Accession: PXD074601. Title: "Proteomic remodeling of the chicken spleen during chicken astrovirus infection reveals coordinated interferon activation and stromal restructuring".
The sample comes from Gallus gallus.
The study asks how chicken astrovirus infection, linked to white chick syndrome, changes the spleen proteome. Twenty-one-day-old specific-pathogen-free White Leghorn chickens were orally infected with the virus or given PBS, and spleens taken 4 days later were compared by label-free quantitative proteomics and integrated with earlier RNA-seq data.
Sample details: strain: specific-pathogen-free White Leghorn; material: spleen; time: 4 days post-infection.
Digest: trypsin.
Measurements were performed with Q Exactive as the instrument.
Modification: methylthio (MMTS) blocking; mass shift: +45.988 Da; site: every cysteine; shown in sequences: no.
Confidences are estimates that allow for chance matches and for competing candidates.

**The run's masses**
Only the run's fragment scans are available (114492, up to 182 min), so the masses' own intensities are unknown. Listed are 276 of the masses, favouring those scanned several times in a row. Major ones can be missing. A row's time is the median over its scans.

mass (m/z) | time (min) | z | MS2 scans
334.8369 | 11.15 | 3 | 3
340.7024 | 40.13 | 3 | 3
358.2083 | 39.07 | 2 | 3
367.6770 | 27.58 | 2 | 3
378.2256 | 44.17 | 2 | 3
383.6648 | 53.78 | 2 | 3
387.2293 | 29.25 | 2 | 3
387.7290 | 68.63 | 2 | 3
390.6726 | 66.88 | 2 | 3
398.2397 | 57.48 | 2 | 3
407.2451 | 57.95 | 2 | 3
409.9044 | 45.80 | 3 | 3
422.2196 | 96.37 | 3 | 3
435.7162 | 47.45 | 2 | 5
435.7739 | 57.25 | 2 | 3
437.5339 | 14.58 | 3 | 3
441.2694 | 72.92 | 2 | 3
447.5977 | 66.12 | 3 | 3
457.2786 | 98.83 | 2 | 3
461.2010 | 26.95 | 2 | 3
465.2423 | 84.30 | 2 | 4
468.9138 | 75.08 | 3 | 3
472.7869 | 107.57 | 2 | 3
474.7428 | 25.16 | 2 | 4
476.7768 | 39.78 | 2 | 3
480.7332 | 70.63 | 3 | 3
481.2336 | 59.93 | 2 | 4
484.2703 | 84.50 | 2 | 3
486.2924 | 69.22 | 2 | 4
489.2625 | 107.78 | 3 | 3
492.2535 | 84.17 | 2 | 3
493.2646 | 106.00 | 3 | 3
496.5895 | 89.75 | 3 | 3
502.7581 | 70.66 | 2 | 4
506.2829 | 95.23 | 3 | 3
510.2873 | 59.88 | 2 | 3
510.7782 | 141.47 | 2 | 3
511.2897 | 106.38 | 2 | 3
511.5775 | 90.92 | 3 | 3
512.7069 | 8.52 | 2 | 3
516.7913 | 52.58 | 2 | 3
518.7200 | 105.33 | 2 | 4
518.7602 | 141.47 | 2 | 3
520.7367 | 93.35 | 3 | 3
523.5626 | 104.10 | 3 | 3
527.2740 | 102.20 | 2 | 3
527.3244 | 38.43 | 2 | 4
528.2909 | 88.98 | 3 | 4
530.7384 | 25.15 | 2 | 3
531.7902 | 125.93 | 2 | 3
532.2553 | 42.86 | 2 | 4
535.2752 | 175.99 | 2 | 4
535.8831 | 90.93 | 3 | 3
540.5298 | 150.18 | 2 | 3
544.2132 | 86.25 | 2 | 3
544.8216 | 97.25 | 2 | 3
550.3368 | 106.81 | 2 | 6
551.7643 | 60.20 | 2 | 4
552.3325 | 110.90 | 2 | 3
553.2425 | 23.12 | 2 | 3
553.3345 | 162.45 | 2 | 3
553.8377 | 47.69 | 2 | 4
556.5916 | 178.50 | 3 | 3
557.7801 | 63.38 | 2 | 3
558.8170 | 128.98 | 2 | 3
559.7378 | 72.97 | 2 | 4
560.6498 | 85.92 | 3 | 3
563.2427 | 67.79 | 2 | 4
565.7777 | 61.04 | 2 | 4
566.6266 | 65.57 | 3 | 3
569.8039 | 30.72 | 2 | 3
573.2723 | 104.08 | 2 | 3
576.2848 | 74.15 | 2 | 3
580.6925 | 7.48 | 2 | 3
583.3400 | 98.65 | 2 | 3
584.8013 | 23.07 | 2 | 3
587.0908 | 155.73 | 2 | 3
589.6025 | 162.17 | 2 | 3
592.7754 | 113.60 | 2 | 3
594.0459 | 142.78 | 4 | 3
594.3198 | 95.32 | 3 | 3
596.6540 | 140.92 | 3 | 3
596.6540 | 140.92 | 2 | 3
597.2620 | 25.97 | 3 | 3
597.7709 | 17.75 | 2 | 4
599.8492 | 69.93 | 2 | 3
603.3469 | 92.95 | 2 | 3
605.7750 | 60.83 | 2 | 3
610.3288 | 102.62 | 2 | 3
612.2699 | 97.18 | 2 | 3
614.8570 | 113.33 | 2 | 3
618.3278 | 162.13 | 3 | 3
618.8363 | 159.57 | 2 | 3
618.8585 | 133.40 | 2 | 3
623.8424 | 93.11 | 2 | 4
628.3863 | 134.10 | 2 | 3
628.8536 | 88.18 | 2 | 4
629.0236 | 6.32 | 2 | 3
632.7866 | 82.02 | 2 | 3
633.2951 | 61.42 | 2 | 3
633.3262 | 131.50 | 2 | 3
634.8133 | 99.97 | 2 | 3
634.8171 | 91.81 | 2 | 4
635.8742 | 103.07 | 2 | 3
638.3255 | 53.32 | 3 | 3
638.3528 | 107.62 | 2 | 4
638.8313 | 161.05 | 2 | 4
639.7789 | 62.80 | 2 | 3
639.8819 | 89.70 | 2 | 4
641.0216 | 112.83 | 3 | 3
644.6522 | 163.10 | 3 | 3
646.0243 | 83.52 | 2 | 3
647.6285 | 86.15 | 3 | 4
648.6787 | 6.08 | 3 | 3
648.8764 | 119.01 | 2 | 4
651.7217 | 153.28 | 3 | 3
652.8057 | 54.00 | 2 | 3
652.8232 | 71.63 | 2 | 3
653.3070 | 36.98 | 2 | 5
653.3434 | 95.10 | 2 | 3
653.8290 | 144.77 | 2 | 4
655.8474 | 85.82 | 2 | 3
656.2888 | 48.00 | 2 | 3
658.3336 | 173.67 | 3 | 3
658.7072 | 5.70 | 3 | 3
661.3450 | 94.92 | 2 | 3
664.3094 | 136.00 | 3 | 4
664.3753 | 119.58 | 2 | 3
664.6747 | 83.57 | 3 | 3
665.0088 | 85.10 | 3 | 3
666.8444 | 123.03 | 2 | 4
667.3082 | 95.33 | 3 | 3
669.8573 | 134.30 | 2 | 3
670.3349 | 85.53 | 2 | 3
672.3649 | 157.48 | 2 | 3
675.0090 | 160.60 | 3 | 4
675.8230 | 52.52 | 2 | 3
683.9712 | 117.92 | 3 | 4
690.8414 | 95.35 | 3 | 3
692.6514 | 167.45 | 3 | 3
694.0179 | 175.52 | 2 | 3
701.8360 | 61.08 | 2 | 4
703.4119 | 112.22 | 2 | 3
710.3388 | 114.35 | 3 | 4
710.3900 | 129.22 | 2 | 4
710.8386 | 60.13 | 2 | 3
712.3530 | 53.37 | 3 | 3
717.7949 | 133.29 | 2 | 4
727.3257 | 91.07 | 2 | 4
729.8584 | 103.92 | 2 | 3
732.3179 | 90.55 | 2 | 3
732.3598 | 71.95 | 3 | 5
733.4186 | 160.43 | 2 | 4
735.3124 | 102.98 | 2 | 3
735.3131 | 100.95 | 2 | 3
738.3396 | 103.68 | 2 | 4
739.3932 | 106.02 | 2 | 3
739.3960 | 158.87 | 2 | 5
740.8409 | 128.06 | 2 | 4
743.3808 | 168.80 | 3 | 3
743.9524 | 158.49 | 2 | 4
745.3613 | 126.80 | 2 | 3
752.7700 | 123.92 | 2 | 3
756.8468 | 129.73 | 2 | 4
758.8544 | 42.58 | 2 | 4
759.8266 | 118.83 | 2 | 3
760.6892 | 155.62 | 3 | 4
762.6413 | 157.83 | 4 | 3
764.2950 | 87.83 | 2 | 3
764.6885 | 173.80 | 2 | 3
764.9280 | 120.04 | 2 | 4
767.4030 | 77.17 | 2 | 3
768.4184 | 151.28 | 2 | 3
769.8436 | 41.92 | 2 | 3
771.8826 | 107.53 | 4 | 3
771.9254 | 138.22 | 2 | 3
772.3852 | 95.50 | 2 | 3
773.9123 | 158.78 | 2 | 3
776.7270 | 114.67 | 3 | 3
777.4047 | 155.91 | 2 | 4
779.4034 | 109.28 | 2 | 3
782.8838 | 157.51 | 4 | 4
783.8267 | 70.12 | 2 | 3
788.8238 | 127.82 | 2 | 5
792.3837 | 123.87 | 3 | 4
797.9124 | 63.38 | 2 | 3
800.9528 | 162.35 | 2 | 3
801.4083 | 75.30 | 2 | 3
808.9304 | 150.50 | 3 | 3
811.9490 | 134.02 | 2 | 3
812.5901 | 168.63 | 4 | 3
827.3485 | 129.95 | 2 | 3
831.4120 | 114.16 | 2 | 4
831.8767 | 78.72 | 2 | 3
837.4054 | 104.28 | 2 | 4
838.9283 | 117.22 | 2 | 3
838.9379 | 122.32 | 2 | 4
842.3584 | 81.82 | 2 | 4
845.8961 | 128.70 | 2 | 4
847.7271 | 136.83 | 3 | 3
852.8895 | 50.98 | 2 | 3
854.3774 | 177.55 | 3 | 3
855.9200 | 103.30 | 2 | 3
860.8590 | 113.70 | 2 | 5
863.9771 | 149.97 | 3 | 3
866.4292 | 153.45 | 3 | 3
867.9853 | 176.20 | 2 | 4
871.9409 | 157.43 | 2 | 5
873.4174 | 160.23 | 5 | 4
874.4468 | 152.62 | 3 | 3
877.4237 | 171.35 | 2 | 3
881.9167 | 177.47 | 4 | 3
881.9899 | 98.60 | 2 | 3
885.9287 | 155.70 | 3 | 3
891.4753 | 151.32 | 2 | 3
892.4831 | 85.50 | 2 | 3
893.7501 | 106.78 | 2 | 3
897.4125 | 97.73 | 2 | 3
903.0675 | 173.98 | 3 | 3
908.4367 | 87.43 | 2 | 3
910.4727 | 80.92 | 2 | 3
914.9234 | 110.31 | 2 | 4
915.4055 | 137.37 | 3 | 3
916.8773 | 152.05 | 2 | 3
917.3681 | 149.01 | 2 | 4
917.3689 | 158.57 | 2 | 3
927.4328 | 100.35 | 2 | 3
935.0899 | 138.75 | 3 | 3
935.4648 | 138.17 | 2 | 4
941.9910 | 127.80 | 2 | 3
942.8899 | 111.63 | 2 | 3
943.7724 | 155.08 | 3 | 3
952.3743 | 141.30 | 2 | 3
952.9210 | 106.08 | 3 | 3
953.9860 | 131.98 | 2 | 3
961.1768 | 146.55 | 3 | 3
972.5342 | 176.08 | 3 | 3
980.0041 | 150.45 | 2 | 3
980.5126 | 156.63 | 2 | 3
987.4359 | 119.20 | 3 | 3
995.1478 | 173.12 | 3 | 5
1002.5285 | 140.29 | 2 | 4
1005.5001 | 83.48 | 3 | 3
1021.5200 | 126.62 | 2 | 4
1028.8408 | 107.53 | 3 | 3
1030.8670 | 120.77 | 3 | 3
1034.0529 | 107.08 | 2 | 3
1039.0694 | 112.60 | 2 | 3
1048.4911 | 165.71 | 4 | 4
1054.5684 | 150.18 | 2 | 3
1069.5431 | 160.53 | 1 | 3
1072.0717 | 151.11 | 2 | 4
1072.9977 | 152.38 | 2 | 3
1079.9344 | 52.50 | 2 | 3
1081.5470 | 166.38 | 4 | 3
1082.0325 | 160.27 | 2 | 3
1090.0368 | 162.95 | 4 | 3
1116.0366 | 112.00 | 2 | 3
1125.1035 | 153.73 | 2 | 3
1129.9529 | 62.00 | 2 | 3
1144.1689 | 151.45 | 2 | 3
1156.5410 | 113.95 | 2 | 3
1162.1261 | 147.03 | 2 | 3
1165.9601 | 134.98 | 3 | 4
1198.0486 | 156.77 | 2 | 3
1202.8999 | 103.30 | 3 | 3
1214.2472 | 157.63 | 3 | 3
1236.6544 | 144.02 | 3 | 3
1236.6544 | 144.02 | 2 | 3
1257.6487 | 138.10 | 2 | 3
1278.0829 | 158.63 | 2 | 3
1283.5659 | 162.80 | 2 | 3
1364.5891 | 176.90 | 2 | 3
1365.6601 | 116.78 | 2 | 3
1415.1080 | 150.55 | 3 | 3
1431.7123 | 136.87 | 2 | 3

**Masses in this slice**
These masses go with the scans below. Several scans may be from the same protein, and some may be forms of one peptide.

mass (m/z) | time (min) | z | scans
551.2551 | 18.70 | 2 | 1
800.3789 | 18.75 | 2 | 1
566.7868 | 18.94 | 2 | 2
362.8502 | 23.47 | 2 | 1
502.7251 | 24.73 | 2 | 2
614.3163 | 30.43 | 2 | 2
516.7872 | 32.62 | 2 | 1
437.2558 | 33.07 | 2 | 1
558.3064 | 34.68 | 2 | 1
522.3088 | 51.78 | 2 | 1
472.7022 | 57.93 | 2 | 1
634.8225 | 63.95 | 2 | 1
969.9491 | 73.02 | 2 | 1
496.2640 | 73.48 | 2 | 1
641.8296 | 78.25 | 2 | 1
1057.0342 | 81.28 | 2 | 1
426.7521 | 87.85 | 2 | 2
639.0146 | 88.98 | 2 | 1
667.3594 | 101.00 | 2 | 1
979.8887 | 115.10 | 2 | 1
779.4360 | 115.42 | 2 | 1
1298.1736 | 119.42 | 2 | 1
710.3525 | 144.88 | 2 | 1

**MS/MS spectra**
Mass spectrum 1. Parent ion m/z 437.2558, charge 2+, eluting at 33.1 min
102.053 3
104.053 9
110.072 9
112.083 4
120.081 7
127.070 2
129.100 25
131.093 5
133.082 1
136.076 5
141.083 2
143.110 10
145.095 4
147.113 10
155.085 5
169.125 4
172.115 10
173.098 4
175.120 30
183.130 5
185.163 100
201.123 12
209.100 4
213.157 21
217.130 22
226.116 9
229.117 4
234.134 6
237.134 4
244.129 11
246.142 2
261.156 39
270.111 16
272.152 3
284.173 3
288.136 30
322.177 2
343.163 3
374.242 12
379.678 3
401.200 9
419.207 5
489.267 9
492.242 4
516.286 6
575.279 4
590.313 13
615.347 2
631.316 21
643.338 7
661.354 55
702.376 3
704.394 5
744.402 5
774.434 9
Rank 1: VIATDINK (prob. 0.99)
Protein: Dehydrogenase/reductase SDR family member 6 (BDH2, A0A8V0YS74)
Ions assigned:
* 147.113 = y1 +K
* 261.156 = y2 +N
* 374.242 = y3 +I
* 489.267 = y4 +D
* 590.313 = y5 +T
* 661.354 = y6 +A
* 774.434 = y7 +I
* 213.157 = b2 +VI
* 244.129 = y2-NH3
* 643.338 = y6-H2O
* 322.177 = y6-H2O++
* 185.163 = a2
* 201.123 = DI-CO internal
* 229.117 = DI internal
* 343.163 = DIN internal
* 401.200 = IATD internal

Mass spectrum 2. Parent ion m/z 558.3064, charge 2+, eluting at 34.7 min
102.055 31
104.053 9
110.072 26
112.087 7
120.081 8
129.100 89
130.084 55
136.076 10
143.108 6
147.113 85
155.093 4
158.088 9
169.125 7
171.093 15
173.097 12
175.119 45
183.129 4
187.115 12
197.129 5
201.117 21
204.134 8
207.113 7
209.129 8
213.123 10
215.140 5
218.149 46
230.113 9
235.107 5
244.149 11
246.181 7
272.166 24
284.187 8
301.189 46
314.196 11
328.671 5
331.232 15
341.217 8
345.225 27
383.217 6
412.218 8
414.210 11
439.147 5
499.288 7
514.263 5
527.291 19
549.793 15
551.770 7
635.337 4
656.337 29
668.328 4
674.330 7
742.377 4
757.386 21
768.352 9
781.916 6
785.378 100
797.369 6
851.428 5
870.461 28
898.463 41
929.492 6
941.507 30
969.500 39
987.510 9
Rank 1: REQIEELAK (prob. 0.99)
Protein: Dehydrogenase/reductase SDR family member 6 (BDH2, A0A8V0YS74)
Ions assigned:
* 147.113 = y1 +K
* 218.149 = y2 +A
* 331.232 = y3 +L
* 414.210 = b3 +REQ
* 527.291 = b4 +I
* 656.337 = b5 +E
* 328.671 = b5++
* 785.378 = b6 +E
* 898.463 = b7 +L
* 969.500 = b8 +A
* 130.084 = y1-NH3
* 768.352 = b6-NH3
* 757.386 = a6
* 941.507 = a8
* 549.793 = p-NH3++
* 102.055 = immonium E
* 112.087 = immonium R-NH3

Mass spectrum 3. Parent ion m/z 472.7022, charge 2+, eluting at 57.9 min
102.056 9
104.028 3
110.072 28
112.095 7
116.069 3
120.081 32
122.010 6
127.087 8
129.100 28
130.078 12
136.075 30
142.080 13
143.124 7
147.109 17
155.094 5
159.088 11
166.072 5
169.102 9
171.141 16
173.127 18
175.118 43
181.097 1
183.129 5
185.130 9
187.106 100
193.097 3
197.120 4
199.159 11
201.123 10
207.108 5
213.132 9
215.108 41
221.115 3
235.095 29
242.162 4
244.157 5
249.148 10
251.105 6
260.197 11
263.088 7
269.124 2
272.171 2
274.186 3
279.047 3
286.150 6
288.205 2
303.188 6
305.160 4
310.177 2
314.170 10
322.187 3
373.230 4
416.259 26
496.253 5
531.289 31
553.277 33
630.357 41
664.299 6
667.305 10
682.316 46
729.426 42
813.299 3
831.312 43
Rank 1: LCEGSSFR (prob. 0.99)
Protein: Engulfment and cell motility 2 (ELMO2, A0A8V0YUQ4)
Ions assigned:
* 175.118 = y1 +R
* 322.187 = y2 +F
* 496.253 = y4 +SS
* 553.277 = y5 +G
* 682.316 = y6 +E
* 831.312 = y7 +C
* 263.088 = b2 +LC
* 305.160 = y2-NH3
* 664.299 = y6-H2O
* 813.299 = y7-H2O
* 235.095 = a2
* 102.056 = immonium E
* 120.081 = immonium F
Apparently also in the isolation window: DVVVDIQR [z=2] - b3 314.170, y3 416.259, y4 531.289, y5 630.357, y6 729.426

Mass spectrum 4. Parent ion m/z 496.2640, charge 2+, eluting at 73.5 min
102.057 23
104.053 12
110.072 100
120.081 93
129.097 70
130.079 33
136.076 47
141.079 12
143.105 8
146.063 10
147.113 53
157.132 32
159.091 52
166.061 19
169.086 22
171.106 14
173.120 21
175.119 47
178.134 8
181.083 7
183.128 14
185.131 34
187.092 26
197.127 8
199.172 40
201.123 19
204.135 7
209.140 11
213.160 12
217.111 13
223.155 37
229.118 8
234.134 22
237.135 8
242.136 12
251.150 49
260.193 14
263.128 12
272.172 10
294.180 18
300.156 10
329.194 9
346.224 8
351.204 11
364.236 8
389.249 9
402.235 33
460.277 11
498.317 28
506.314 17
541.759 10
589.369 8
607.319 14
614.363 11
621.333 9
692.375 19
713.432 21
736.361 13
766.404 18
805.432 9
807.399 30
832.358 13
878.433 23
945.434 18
Rank 1: LADADAFIR (prob. 0.99)
Protein: Mitochondrial potassium channel ATP-binding subunit (ABCB8, A0A8V1AF39)
Ions assigned:
* 175.119 = y1 +R
* 506.314 = y4 +AFI
* 621.333 = y5 +D
* 692.375 = y6 +A
* 807.399 = y7 +D
* 878.433 = y8 +A
* 185.131 = b2 +LA
* 300.156 = b3 +D
* 157.132 = a2
* 120.081 = immonium F

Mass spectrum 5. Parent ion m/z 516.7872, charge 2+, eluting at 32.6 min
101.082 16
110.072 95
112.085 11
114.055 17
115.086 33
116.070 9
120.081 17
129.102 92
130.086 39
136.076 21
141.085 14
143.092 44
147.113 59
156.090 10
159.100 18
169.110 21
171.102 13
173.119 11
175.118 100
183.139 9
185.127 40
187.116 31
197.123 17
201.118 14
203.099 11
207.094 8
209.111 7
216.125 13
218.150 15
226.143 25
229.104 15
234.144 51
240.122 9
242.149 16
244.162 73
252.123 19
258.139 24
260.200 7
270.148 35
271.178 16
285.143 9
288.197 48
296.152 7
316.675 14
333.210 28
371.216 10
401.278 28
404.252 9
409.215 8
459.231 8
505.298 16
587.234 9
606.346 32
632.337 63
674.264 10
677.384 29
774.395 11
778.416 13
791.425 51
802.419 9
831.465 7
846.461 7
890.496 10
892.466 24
Rank 1: AAVNATSSLAK (prob. 0.99)
Protein: Treacle ribosome biogenesis factor 1 (TCOF1, A0A8V0YL15)
Ions assigned:
* 147.113 = y1 +K
* 218.150 = y2 +A
* 505.298 = y5 +SSL
* 606.346 = y6 +T
* 677.384 = y7 +A
* 791.425 = y8 +N
* 890.496 = y9 +V
* 242.149 = b3 +AAV
* 129.102 = y1-H2O
* 130.086 = y1-NH3
* 774.395 = y8-NH3
* 409.215 = b5-H2O
* 115.086 = a2

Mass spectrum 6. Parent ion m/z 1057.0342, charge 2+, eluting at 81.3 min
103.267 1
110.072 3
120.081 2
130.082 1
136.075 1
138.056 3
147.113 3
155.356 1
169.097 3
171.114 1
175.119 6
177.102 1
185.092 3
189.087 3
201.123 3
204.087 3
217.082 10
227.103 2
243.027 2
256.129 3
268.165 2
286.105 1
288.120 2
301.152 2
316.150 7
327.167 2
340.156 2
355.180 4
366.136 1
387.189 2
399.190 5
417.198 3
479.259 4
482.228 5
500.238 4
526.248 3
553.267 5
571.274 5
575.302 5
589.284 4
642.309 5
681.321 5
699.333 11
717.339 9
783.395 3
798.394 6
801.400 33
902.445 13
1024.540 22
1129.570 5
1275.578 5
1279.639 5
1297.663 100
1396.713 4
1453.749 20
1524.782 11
Rank 1: SEVTTAAGVPAVQTPEGLEEK (prob. 0.99)
Protein: Treacle ribosome biogenesis factor 1 (TCOF1, A0A8V0YL15)
Ions assigned:
* 147.113 = y1 +K
* 575.302 = y5
* 801.400 = y7 +PE
* 902.445 = y8 +T
* 1129.570 = y10 +VQ
* 1297.663 = y12 +PA
* 1396.713 = y13 +V
* 1453.749 = y14 +G
* 1524.782 = y15 +A
* 217.082 = b2 +SE
* 316.150 = b3 +V
* 417.198 = b4 +T
* 589.284 = b6 +TA
* 717.339 = b8 +AG
* 387.189 = y3-H2O
* 783.395 = y7-H2O
* 1279.639 = y12-H2O
* 399.190 = b4-H2O
* 500.238 = b5-H2O
* 571.274 = b6-H2O
* 642.309 = b7-H2O
* 699.333 = b8-H2O
* 798.394 = b9-H2O
* 189.087 = a2
* 169.097 = PA internal
* 171.114 = AV internal
* 201.123 = VT internal
* 227.103 = PE internal
* 268.165 = VPA internal
* 301.152 = TAAG internal
* 327.167 = QTP internal
* 526.248 = PEGLE internal

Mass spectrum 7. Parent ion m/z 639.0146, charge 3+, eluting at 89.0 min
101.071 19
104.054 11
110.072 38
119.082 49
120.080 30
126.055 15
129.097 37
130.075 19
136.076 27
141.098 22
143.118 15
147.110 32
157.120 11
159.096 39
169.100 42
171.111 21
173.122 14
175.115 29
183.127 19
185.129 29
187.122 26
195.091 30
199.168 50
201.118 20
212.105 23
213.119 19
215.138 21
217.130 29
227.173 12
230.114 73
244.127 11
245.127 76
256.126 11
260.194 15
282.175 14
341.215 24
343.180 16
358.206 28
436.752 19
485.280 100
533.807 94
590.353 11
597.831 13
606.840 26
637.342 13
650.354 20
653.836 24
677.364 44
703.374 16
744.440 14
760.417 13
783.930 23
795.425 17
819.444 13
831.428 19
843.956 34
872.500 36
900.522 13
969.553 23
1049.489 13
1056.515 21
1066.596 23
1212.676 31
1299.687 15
Rank 1: TQLSSVSPNTGVSHFIIK (prob. 0.90)
Protein: Fructose-2,6-bisphosphatase TIGAR (R4GIZ6)
Ions assigned:
* 147.110 = y1 +K
* 260.194 = y2 +I
* 744.440 = y6
* 900.522 = y8 +GV
* 1212.676 = y11 +PNT
* 606.840 = y11++
* 1299.687 = y12 +S
* 650.354 = y12++
* 230.114 = b2 +TQ
* 703.374 = b7
* 597.831 = y11-H2O++
* 212.105 = b2-H2O
* 244.127 = GVS internal
* 101.071 = immonium Q
* 110.072 = immonium H
* 120.080 = immonium F

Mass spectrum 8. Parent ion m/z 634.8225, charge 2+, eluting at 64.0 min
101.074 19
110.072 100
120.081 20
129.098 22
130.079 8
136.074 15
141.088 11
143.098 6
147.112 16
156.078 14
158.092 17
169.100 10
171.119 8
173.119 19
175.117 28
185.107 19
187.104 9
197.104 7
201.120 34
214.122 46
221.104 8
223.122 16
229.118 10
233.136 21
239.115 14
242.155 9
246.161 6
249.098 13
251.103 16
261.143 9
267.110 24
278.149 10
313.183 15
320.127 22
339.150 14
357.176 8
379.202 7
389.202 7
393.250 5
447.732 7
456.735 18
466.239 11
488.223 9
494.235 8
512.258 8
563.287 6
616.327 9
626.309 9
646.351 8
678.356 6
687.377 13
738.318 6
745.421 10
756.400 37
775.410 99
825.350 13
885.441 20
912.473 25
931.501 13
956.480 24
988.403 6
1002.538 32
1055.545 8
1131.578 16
Rank 1: HEAWVLETAGR (prob. 0.95)
Protein: Secernin-2 (SCRN2, A0A8V0ZU99)
Ions assigned:
* 175.117 = y1 +R
* 646.351 = y6
* 745.421 = y7 +V
* 931.501 = y8 +W
* 1002.538 = y9 +A
* 1131.578 = y10 +E
* 267.110 = b2 +HE
* 158.092 = y1-NH3
* 249.098 = b2-H2O
* 239.115 = a2
* 626.309 = p-NH3++
* 110.072 = immonium H

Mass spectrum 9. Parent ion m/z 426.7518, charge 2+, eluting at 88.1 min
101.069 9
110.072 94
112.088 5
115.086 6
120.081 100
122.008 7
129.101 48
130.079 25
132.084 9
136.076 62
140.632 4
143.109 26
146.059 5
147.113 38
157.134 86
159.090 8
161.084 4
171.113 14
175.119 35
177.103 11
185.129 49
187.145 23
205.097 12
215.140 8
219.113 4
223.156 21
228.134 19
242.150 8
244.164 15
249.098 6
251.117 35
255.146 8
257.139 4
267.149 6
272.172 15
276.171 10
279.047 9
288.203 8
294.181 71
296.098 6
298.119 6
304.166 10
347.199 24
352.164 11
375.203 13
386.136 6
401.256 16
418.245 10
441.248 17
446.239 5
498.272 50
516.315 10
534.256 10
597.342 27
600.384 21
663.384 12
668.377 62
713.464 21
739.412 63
Rank 1: IAPVPEAR (prob. 0.40); alternatively other (prob. 0.60)
Protein: Obscurin like cytoskeletal adaptor 1 (OBSL1, A0A8V0ZIA1), if the peptide is right
Ions assigned:
* 175.119 = y1 +R
* 375.203 = y3 +EA
* 668.377 = y6 +PVP
* 739.412 = y7 +A
* 185.129 = b2 +IA
* 157.134 = a2
* 418.245 = p-NH3++
* 294.181 = PVP internal
* 112.088 = immonium R-NH3

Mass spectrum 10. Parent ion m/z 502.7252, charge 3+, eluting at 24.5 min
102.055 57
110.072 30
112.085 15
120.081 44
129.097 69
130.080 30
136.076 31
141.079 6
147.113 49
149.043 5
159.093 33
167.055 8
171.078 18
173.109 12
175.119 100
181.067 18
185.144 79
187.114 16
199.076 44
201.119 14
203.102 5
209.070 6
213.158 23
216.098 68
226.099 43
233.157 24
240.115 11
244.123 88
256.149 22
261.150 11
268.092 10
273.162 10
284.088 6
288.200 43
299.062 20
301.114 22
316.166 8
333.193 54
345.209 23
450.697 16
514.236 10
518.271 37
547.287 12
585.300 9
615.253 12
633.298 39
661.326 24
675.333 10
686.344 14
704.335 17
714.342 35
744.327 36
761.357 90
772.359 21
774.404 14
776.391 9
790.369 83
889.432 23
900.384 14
Rank 1: unknown

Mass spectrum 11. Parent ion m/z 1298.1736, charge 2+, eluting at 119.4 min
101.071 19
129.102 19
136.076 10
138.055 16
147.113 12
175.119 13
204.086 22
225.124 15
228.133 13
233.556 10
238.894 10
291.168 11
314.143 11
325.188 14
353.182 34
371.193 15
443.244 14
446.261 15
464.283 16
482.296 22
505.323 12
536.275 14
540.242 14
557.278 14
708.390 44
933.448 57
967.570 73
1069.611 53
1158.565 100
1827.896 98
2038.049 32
Rank 1: ELQANPLPSALLSTPQPEESSLGSK isolated at M+2 (prob. 0.85); alternatively other (prob. 0.15)
Protein: Treacle ribosome biogenesis factor 1 (TCOF1, A0A8V0YL15)
Ions assigned:
* 147.113 = y1 +K
* 291.168 = y3 +GS
* 933.448 = y9
* 1158.565 = y11 +PQ
* 2038.049 = y20
* 371.193 = b3 +ELQ
* 129.102 = y1-H2O
* 225.124 = b2-H2O
* 353.182 = b3-H2O
* 325.188 = NPL internal
* 482.296 = PSALL internal
* 101.071 = immonium Q

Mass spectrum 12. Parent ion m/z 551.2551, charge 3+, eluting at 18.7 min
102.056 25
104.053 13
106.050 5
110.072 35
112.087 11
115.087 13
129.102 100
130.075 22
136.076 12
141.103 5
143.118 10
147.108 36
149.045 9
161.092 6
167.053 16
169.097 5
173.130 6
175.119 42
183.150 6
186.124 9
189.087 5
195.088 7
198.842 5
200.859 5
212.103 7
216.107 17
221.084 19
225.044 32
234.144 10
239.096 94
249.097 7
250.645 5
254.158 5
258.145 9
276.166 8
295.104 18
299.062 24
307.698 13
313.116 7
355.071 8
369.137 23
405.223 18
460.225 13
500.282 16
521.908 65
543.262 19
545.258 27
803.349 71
Rank 1: no peptide assigned

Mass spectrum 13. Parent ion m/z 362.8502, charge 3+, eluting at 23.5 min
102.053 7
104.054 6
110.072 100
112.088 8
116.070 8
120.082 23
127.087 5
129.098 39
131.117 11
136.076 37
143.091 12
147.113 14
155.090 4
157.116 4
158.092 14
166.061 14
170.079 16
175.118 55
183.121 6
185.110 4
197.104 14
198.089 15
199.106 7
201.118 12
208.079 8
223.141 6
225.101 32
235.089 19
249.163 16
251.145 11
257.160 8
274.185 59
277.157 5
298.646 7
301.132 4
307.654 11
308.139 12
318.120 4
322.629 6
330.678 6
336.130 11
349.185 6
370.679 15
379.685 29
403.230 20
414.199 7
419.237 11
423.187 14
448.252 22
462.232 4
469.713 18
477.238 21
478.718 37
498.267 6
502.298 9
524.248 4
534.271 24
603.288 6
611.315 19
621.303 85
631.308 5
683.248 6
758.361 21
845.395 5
Rank 1: IQSHSMEVR (prob. 0.99)
Protein: Engulfment and cell motility 2 (ELMO2, A0A8V0YUQ4)
Ions assigned:
* 175.118 = y1 +R
* 274.185 = y2 +V
* 403.230 = y3 +E
* 534.271 = y4 +M
* 621.303 = y5 +S
* 758.361 = y6 +H
* 379.685 = y6++
* 845.395 = y7 +S
* 158.092 = y1-NH3
* 257.160 = y2-NH3
* 603.288 = y5-H2O
* 370.679 = y6-H2O++
* 414.199 = y7-H2O++
* 478.718 = y8-NH3++
* 104.054 = immonium M
* 110.072 = immonium H
* 112.088 = immonium R-NH3

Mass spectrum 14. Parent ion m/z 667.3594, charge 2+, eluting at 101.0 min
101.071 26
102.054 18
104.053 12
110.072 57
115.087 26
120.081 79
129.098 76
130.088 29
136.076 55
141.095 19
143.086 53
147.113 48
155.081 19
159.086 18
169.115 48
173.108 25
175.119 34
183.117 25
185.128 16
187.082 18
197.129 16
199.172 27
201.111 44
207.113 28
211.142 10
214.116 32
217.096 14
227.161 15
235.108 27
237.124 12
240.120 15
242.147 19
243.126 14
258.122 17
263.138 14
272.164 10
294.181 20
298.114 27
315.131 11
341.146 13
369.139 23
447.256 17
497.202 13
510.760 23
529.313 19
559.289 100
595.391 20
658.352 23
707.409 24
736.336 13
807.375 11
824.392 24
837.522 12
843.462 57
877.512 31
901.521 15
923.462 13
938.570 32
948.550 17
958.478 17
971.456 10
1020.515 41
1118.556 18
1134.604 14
Rank 1: QADAAGLFLSNVK (prob. 0.99)
Protein: Fructose-2,6-bisphosphatase TIGAR (R4GIZ6)
Ions assigned:
* 147.113 = y1 +K
* 447.256 = y4 +SNV
* 707.409 = y6 +FL
* 877.512 = y8 +GL
* 948.550 = y9 +A
* 1134.604 = y11 +DA
* 315.131 = b3 +QAD
* 130.088 = y1-NH3
* 369.139 = b4-NH3
* 497.202 = b6-NH3
* 101.071 = a1
* 658.352 = p-H2O++
* 120.081 = immonium F

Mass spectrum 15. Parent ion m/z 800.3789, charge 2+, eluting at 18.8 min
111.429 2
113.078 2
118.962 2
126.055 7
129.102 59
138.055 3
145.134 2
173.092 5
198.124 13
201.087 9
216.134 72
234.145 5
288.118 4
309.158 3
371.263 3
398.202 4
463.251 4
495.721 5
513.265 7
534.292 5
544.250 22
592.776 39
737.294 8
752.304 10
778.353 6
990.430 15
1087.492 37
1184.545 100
Rank 1: AESKPPPDEDATGASK (prob. 0.99)
Protein: Treacle ribosome biogenesis factor 1 (TCOF1, A0A8V0YL15)
Ions assigned:
* 234.145 = y2 +SK
* 463.251 = y5 +TGA
* 534.292 = y6 +A
* 778.353 = y8 +ED
* 990.430 = y10 +PD
* 495.721 = y10++
* 1087.492 = y11 +P
* 544.250 = y11++
* 1184.545 = y12 +P
* 592.776 = y12++
* 201.087 = b2 +AE
* 288.118 = b3 +S
* 513.265 = b5 +KP
* 129.102 = y1-H2O
* 216.134 = y2-H2O
* 398.202 = b4-H2O
* 173.092 = a2

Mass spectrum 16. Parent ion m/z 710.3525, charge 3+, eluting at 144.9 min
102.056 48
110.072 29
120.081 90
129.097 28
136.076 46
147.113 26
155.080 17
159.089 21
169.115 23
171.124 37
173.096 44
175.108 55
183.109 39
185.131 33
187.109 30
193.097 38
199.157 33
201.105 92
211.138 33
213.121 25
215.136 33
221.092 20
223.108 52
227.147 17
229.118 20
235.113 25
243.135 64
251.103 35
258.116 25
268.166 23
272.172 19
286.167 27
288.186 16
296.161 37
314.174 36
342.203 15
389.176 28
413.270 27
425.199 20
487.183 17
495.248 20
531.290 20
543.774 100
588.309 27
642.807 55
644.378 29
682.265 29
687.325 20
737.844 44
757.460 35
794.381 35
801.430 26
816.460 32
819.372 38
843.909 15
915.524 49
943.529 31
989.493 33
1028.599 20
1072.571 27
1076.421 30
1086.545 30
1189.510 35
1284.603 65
Rank 1: EALEVITALLEQHGQGGSCK (prob. 0.90)
Protein: Secernin-2 (SCRN2, A0A8V0ZU99)
Ions assigned:
* 147.113 = y1 +K
* 682.265 = y7
* 1076.421 = y10 +EQH
* 1189.510 = y11 +L
* 687.325 = y13++ +AL
* 737.844 = y14++ +T
* 794.381 = y15++ +I
* 843.909 = y16++ +V
* 314.174 = b3 +EAL
* 1284.603 = y12-H2O
* 642.807 = y12-H2O++
* 296.161 = b3-H2O
* 425.199 = b4-H2O
* 102.056 = a1
* 342.203 = LEV internal
* 110.072 = immonium H

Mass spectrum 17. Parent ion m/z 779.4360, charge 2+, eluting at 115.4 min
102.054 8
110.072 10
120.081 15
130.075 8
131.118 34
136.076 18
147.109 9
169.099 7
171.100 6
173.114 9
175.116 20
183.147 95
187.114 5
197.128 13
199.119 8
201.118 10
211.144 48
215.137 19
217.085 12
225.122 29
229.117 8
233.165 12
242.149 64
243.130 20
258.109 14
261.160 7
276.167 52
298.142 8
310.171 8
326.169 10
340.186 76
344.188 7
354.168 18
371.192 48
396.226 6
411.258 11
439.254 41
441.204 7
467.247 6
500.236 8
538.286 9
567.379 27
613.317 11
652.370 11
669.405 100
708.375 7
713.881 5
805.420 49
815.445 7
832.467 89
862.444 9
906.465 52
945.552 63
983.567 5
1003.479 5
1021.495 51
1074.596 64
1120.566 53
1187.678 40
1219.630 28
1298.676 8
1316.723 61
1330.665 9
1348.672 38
Rank 1: LQELEIYPGIQVR (prob. 0.99)
Protein: Dehydrogenase/reductase SDR family member 6 (BDH2, A0A8V0YS74)
Ions assigned:
* 175.116 = y1 +R
* 669.405 = y6
* 832.467 = y7 +Y
* 945.552 = y8 +I
* 1074.596 = y9 +E
* 1187.678 = y10 +L
* 1316.723 = y11 +E
* 242.149 = b2 +LQ
* 371.192 = b3 +E
* 613.317 = b5 +LE
* 815.445 = y7-NH3
* 713.881 = y12-H2O++
* 225.122 = b2-NH3
* 354.168 = b3-NH3
* 467.247 = b4-NH3
* 258.109 = QE internal
* 396.226 = PGIQ internal
* 500.236 = QELE internal
* 102.054 = immonium E
* 136.076 = immonium Y

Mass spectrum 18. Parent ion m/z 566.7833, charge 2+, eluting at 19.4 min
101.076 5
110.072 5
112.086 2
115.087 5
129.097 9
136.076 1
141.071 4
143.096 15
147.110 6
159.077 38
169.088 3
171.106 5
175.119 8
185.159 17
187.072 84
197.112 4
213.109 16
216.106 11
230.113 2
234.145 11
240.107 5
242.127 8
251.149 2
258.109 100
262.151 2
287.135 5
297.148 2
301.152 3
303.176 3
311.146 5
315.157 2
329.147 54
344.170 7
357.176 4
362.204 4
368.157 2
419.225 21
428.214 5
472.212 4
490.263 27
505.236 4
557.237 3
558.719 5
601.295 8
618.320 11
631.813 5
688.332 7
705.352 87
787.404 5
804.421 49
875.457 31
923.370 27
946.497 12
Rank 1: DAAAVSQAGQSK (prob. 0.99)
Protein: Treacle ribosome biogenesis factor 1 (TCOF1, A0A8V0YL15)
Ions assigned:
* 234.145 = y2 +SK
* 362.204 = y3 +Q
* 419.225 = y4 +G
* 490.263 = y5 +A
* 618.320 = y6 +Q
* 705.352 = y7 +S
* 804.421 = y8 +V
* 875.457 = y9 +A
* 946.497 = y10 +A
* 187.072 = b2 +DA
* 258.109 = b3 +A
* 329.147 = b4 +A
* 428.214 = b5 +V
* 601.295 = y6-NH3
* 301.152 = y6-NH3++
* 688.332 = y7-NH3
* 159.077 = a2
* 230.113 = a3
* 287.135 = SQA internal

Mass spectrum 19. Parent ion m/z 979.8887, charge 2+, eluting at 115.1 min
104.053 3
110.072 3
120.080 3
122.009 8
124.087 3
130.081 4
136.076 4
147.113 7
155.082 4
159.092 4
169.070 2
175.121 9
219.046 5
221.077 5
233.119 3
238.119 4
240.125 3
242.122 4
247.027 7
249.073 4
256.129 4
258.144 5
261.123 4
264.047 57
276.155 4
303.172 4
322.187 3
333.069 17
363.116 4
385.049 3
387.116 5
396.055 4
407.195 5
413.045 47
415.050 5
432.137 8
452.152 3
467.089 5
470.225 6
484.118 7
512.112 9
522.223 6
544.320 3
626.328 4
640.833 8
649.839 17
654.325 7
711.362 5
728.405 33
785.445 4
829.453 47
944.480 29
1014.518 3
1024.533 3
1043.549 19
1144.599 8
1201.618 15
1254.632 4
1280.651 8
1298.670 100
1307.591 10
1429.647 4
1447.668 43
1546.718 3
Rank 1: CNCVCPGTVDTPSLQQR (prob. 0.99)
Protein: Dehydrogenase/reductase SDR family member 6 (BDH2, A0A8V0YS74)
Ions assigned:
* 175.121 = y1 +R
* 544.320 = y4 +LQQ
* 728.405 = y6 +PS
* 829.453 = y7 +T
* 944.480 = y8 +D
* 1043.549 = y9 +V
* 1144.599 = y10 +T
* 1201.618 = y11 +G
* 1298.670 = y12 +P
* 649.839 = y12++
* 1447.668 = y13 +C
* 264.047 = b2 +CN
* 413.045 = b3 +C
* 512.112 = b4 +V
* 1280.651 = y12-H2O
* 640.833 = y12-H2O++
* 1429.647 = y13-H2O
* 122.009 = a1
* 385.049 = a3
* 484.118 = a4
* 155.082 = PG internal
* 221.077 = CV-CO internal
* 238.119 = PGT-H2O internal
* 249.073 = CV internal
* 256.129 = PGT internal
* 258.144 = GTV internal
* 363.116 = NCV internal
* 470.225 = PGTVD internal

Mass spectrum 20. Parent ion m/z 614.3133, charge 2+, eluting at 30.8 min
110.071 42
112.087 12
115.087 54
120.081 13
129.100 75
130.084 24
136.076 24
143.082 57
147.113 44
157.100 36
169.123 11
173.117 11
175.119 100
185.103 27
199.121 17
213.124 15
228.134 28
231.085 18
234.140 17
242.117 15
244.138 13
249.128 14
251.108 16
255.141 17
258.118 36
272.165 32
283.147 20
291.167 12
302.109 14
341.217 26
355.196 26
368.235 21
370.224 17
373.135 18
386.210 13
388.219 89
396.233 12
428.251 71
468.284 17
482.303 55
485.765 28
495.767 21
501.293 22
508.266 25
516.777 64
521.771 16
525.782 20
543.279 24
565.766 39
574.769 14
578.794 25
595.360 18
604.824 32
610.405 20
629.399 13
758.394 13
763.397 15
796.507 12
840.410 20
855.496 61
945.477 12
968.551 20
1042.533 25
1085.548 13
Rank 1: AADDPEKLPGSK (prob. 0.99)
Protein: Treacle ribosome biogenesis factor 1 (TCOF1, A0A8V0YL15)
Ions assigned:
* 147.113 = y1 +K
* 291.167 = y3 +GS
* 388.219 = y4 +P
* 629.399 = y6 +KL
* 855.496 = y8 +PE
* 428.251 = y8++
* 485.765 = y9++ +D
* 1085.548 = y10 +D
* 543.279 = y10++
* 578.794 = y11++ +A
* 143.082 = b2 +AA
* 373.135 = b4 +DD
* 840.410 = b8
* 130.084 = y1-NH3
* 115.087 = a2
* 355.196 = PEK internal
* 468.284 = PEKL internal

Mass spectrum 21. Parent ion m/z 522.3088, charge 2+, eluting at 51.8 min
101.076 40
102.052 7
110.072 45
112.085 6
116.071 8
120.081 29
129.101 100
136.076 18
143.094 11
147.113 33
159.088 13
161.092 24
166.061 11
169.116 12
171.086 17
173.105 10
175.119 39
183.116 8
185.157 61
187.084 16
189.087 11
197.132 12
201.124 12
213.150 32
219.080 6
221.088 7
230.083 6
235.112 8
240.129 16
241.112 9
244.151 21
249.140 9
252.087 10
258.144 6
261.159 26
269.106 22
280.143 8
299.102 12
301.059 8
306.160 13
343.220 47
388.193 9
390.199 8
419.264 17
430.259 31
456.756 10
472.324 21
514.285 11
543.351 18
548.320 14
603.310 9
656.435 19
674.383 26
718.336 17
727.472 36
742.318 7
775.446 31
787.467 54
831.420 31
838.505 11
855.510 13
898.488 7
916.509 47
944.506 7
Rank 1: TSQAILSPVK (prob. 0.99)
Protein: Treacle ribosome biogenesis factor 1 (TCOF1, A0A8V0YL15)
Ions assigned:
* 147.113 = y1 +K
* 543.351 = y5
* 656.435 = y6 +I
* 727.472 = y7 +A
* 189.087 = b2 +TS
* 129.101 = y1-H2O
* 838.505 = y8-NH3
* 419.264 = y8-H2O++
* 161.092 = a2
Apparently also in the isolation window: KELSDIALR [z=2] - y1 175.119, b2 258.144, y4 472.324, y6 674.383, y7 787.467, y8 916.509

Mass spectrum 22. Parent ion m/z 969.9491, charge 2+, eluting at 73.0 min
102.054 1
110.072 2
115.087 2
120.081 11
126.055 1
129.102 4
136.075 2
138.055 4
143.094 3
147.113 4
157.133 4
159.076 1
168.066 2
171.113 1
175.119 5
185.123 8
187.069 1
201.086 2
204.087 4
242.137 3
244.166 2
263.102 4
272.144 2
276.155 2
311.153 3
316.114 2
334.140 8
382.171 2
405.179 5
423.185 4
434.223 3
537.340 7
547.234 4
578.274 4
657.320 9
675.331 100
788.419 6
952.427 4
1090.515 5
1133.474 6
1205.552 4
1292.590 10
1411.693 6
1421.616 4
Rank 1: IAFDAESDSNTIPGSGTEK (prob. 0.99)
Protein: Engulfment and cell motility 2 (ELMO2, A0A8V0YUQ4)
Ions assigned:
* 147.113 = y1 +K
* 276.155 = y2 +E
* 434.223 = y4 +GT
* 578.274 = y6 +GS
* 675.331 = y7 +P
* 788.419 = y8 +I
* 1205.552 = y12
* 1292.590 = y13 +S
* 1421.616 = y14 +E
* 129.102 = y1-H2O
* 657.320 = y7-H2O
* 1133.474 = b11-H2O
* 157.133 = a2
* 159.076 = GT internal
* 187.069 = DA internal
* 201.086 = AE internal
* 263.102 = FD internal
* 316.114 = DAE internal
* 334.140 = AFD internal
* 405.179 = AFDA internal
* 102.054 = immonium E
* 120.081 = immonium F

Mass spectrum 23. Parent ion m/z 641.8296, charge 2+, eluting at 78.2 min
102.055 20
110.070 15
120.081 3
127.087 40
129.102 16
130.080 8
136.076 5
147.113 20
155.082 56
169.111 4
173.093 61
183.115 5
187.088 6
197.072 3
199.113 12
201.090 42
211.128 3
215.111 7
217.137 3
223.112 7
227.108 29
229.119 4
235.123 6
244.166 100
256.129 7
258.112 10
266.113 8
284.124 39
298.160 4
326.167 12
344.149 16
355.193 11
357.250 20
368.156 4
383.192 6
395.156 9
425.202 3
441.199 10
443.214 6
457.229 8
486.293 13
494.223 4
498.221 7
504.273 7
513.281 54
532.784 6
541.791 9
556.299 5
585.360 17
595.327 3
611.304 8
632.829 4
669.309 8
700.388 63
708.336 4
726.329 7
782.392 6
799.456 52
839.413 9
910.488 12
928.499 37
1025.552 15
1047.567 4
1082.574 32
Rank 1: unassigned

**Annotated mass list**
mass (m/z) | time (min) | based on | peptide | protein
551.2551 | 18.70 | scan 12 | unknown | -
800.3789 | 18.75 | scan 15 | AESKPPPDEDATGASK | TCOF1
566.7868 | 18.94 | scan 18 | DAAAVSQAGQSK | TCOF1
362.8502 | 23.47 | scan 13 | IQSHSMEVR | ELMO2
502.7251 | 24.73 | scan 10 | unknown | -
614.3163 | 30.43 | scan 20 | AADDPEKLPGSK | TCOF1
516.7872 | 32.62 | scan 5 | AAVNATSSLAK | TCOF1
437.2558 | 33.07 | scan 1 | VIATDINK | BDH2
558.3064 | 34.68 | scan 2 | REQIEELAK | BDH2
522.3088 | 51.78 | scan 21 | TSQAILSPVK | TCOF1
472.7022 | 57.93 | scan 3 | LCEGSSFR | ELMO2
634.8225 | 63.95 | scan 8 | HEAWVLETAGR | SCRN2
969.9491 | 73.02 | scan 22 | IAFDAESDSNTIPGSGTEK | ELMO2
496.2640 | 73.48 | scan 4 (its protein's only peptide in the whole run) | LADADAFIR | ABCB8 (rests on one peptide)
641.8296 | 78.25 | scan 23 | unknown | -
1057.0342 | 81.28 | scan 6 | SEVTTAAGVPAVQTPEGLEEK | TCOF1
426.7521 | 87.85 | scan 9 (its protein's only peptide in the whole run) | IAPVPEAR (only a guess) | OBSL1, if the peptide is right (rests on one peptide)
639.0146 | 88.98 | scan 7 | TQLSSVSPNTGVSHFIIK | Fructose-2,6-bisphosphatase TIGAR (R4GIZ6)
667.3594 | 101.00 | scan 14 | QADAAGLFLSNVK | Fructose-2,6-bisphosphatase TIGAR (R4GIZ6)
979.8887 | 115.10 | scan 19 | CNCVCPGTVDTPSLQQR | BDH2
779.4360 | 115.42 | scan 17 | LQELEIYPGIQVR | BDH2
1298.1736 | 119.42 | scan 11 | ELQANPLPSALLSTPQPEESSLGSK isolated at M+2 | TCOF1
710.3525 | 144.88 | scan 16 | EALEVITALLEQHGQGGSCK | SCRN2

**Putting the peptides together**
- Scans 1, 2, 17 and 19: 4 peptides of Dehydrogenase/reductase SDR family member 6 (BDH2, A0A8V0YS74). These scans cover residues 33-40, 43-55, 62-70 and 172-188 of its 278 residues.
- Scans 3, 13 and 22: 3 peptides of Engulfment and cell motility 2 (ELMO2, A0A8V0YUQ4). These scans cover residues 92-100, 334-352 and 561-568 of its 734 residues.
- Scans 5, 6, 11, 15, 18, 20 and 21: 7 peptides of Treacle ribosome biogenesis factor 1 (TCOF1, A0A8V0YL15). These scans cover residues 280-291, 440-449, 832-842, 873-888, 923-968 and 1044-1055 of its 1106 residues.
- Scans 7 and 14: 2 peptides of Fructose-2,6-bisphosphatase TIGAR (R4GIZ6). These scans cover residues 38-50 and 228-245 of its 280 residues.
- Scans 8 and 16: 2 peptides of Secernin-2 (SCRN2, A0A8V0ZU99). These scans cover residues 129-148 and 166-176 of its 423 residues.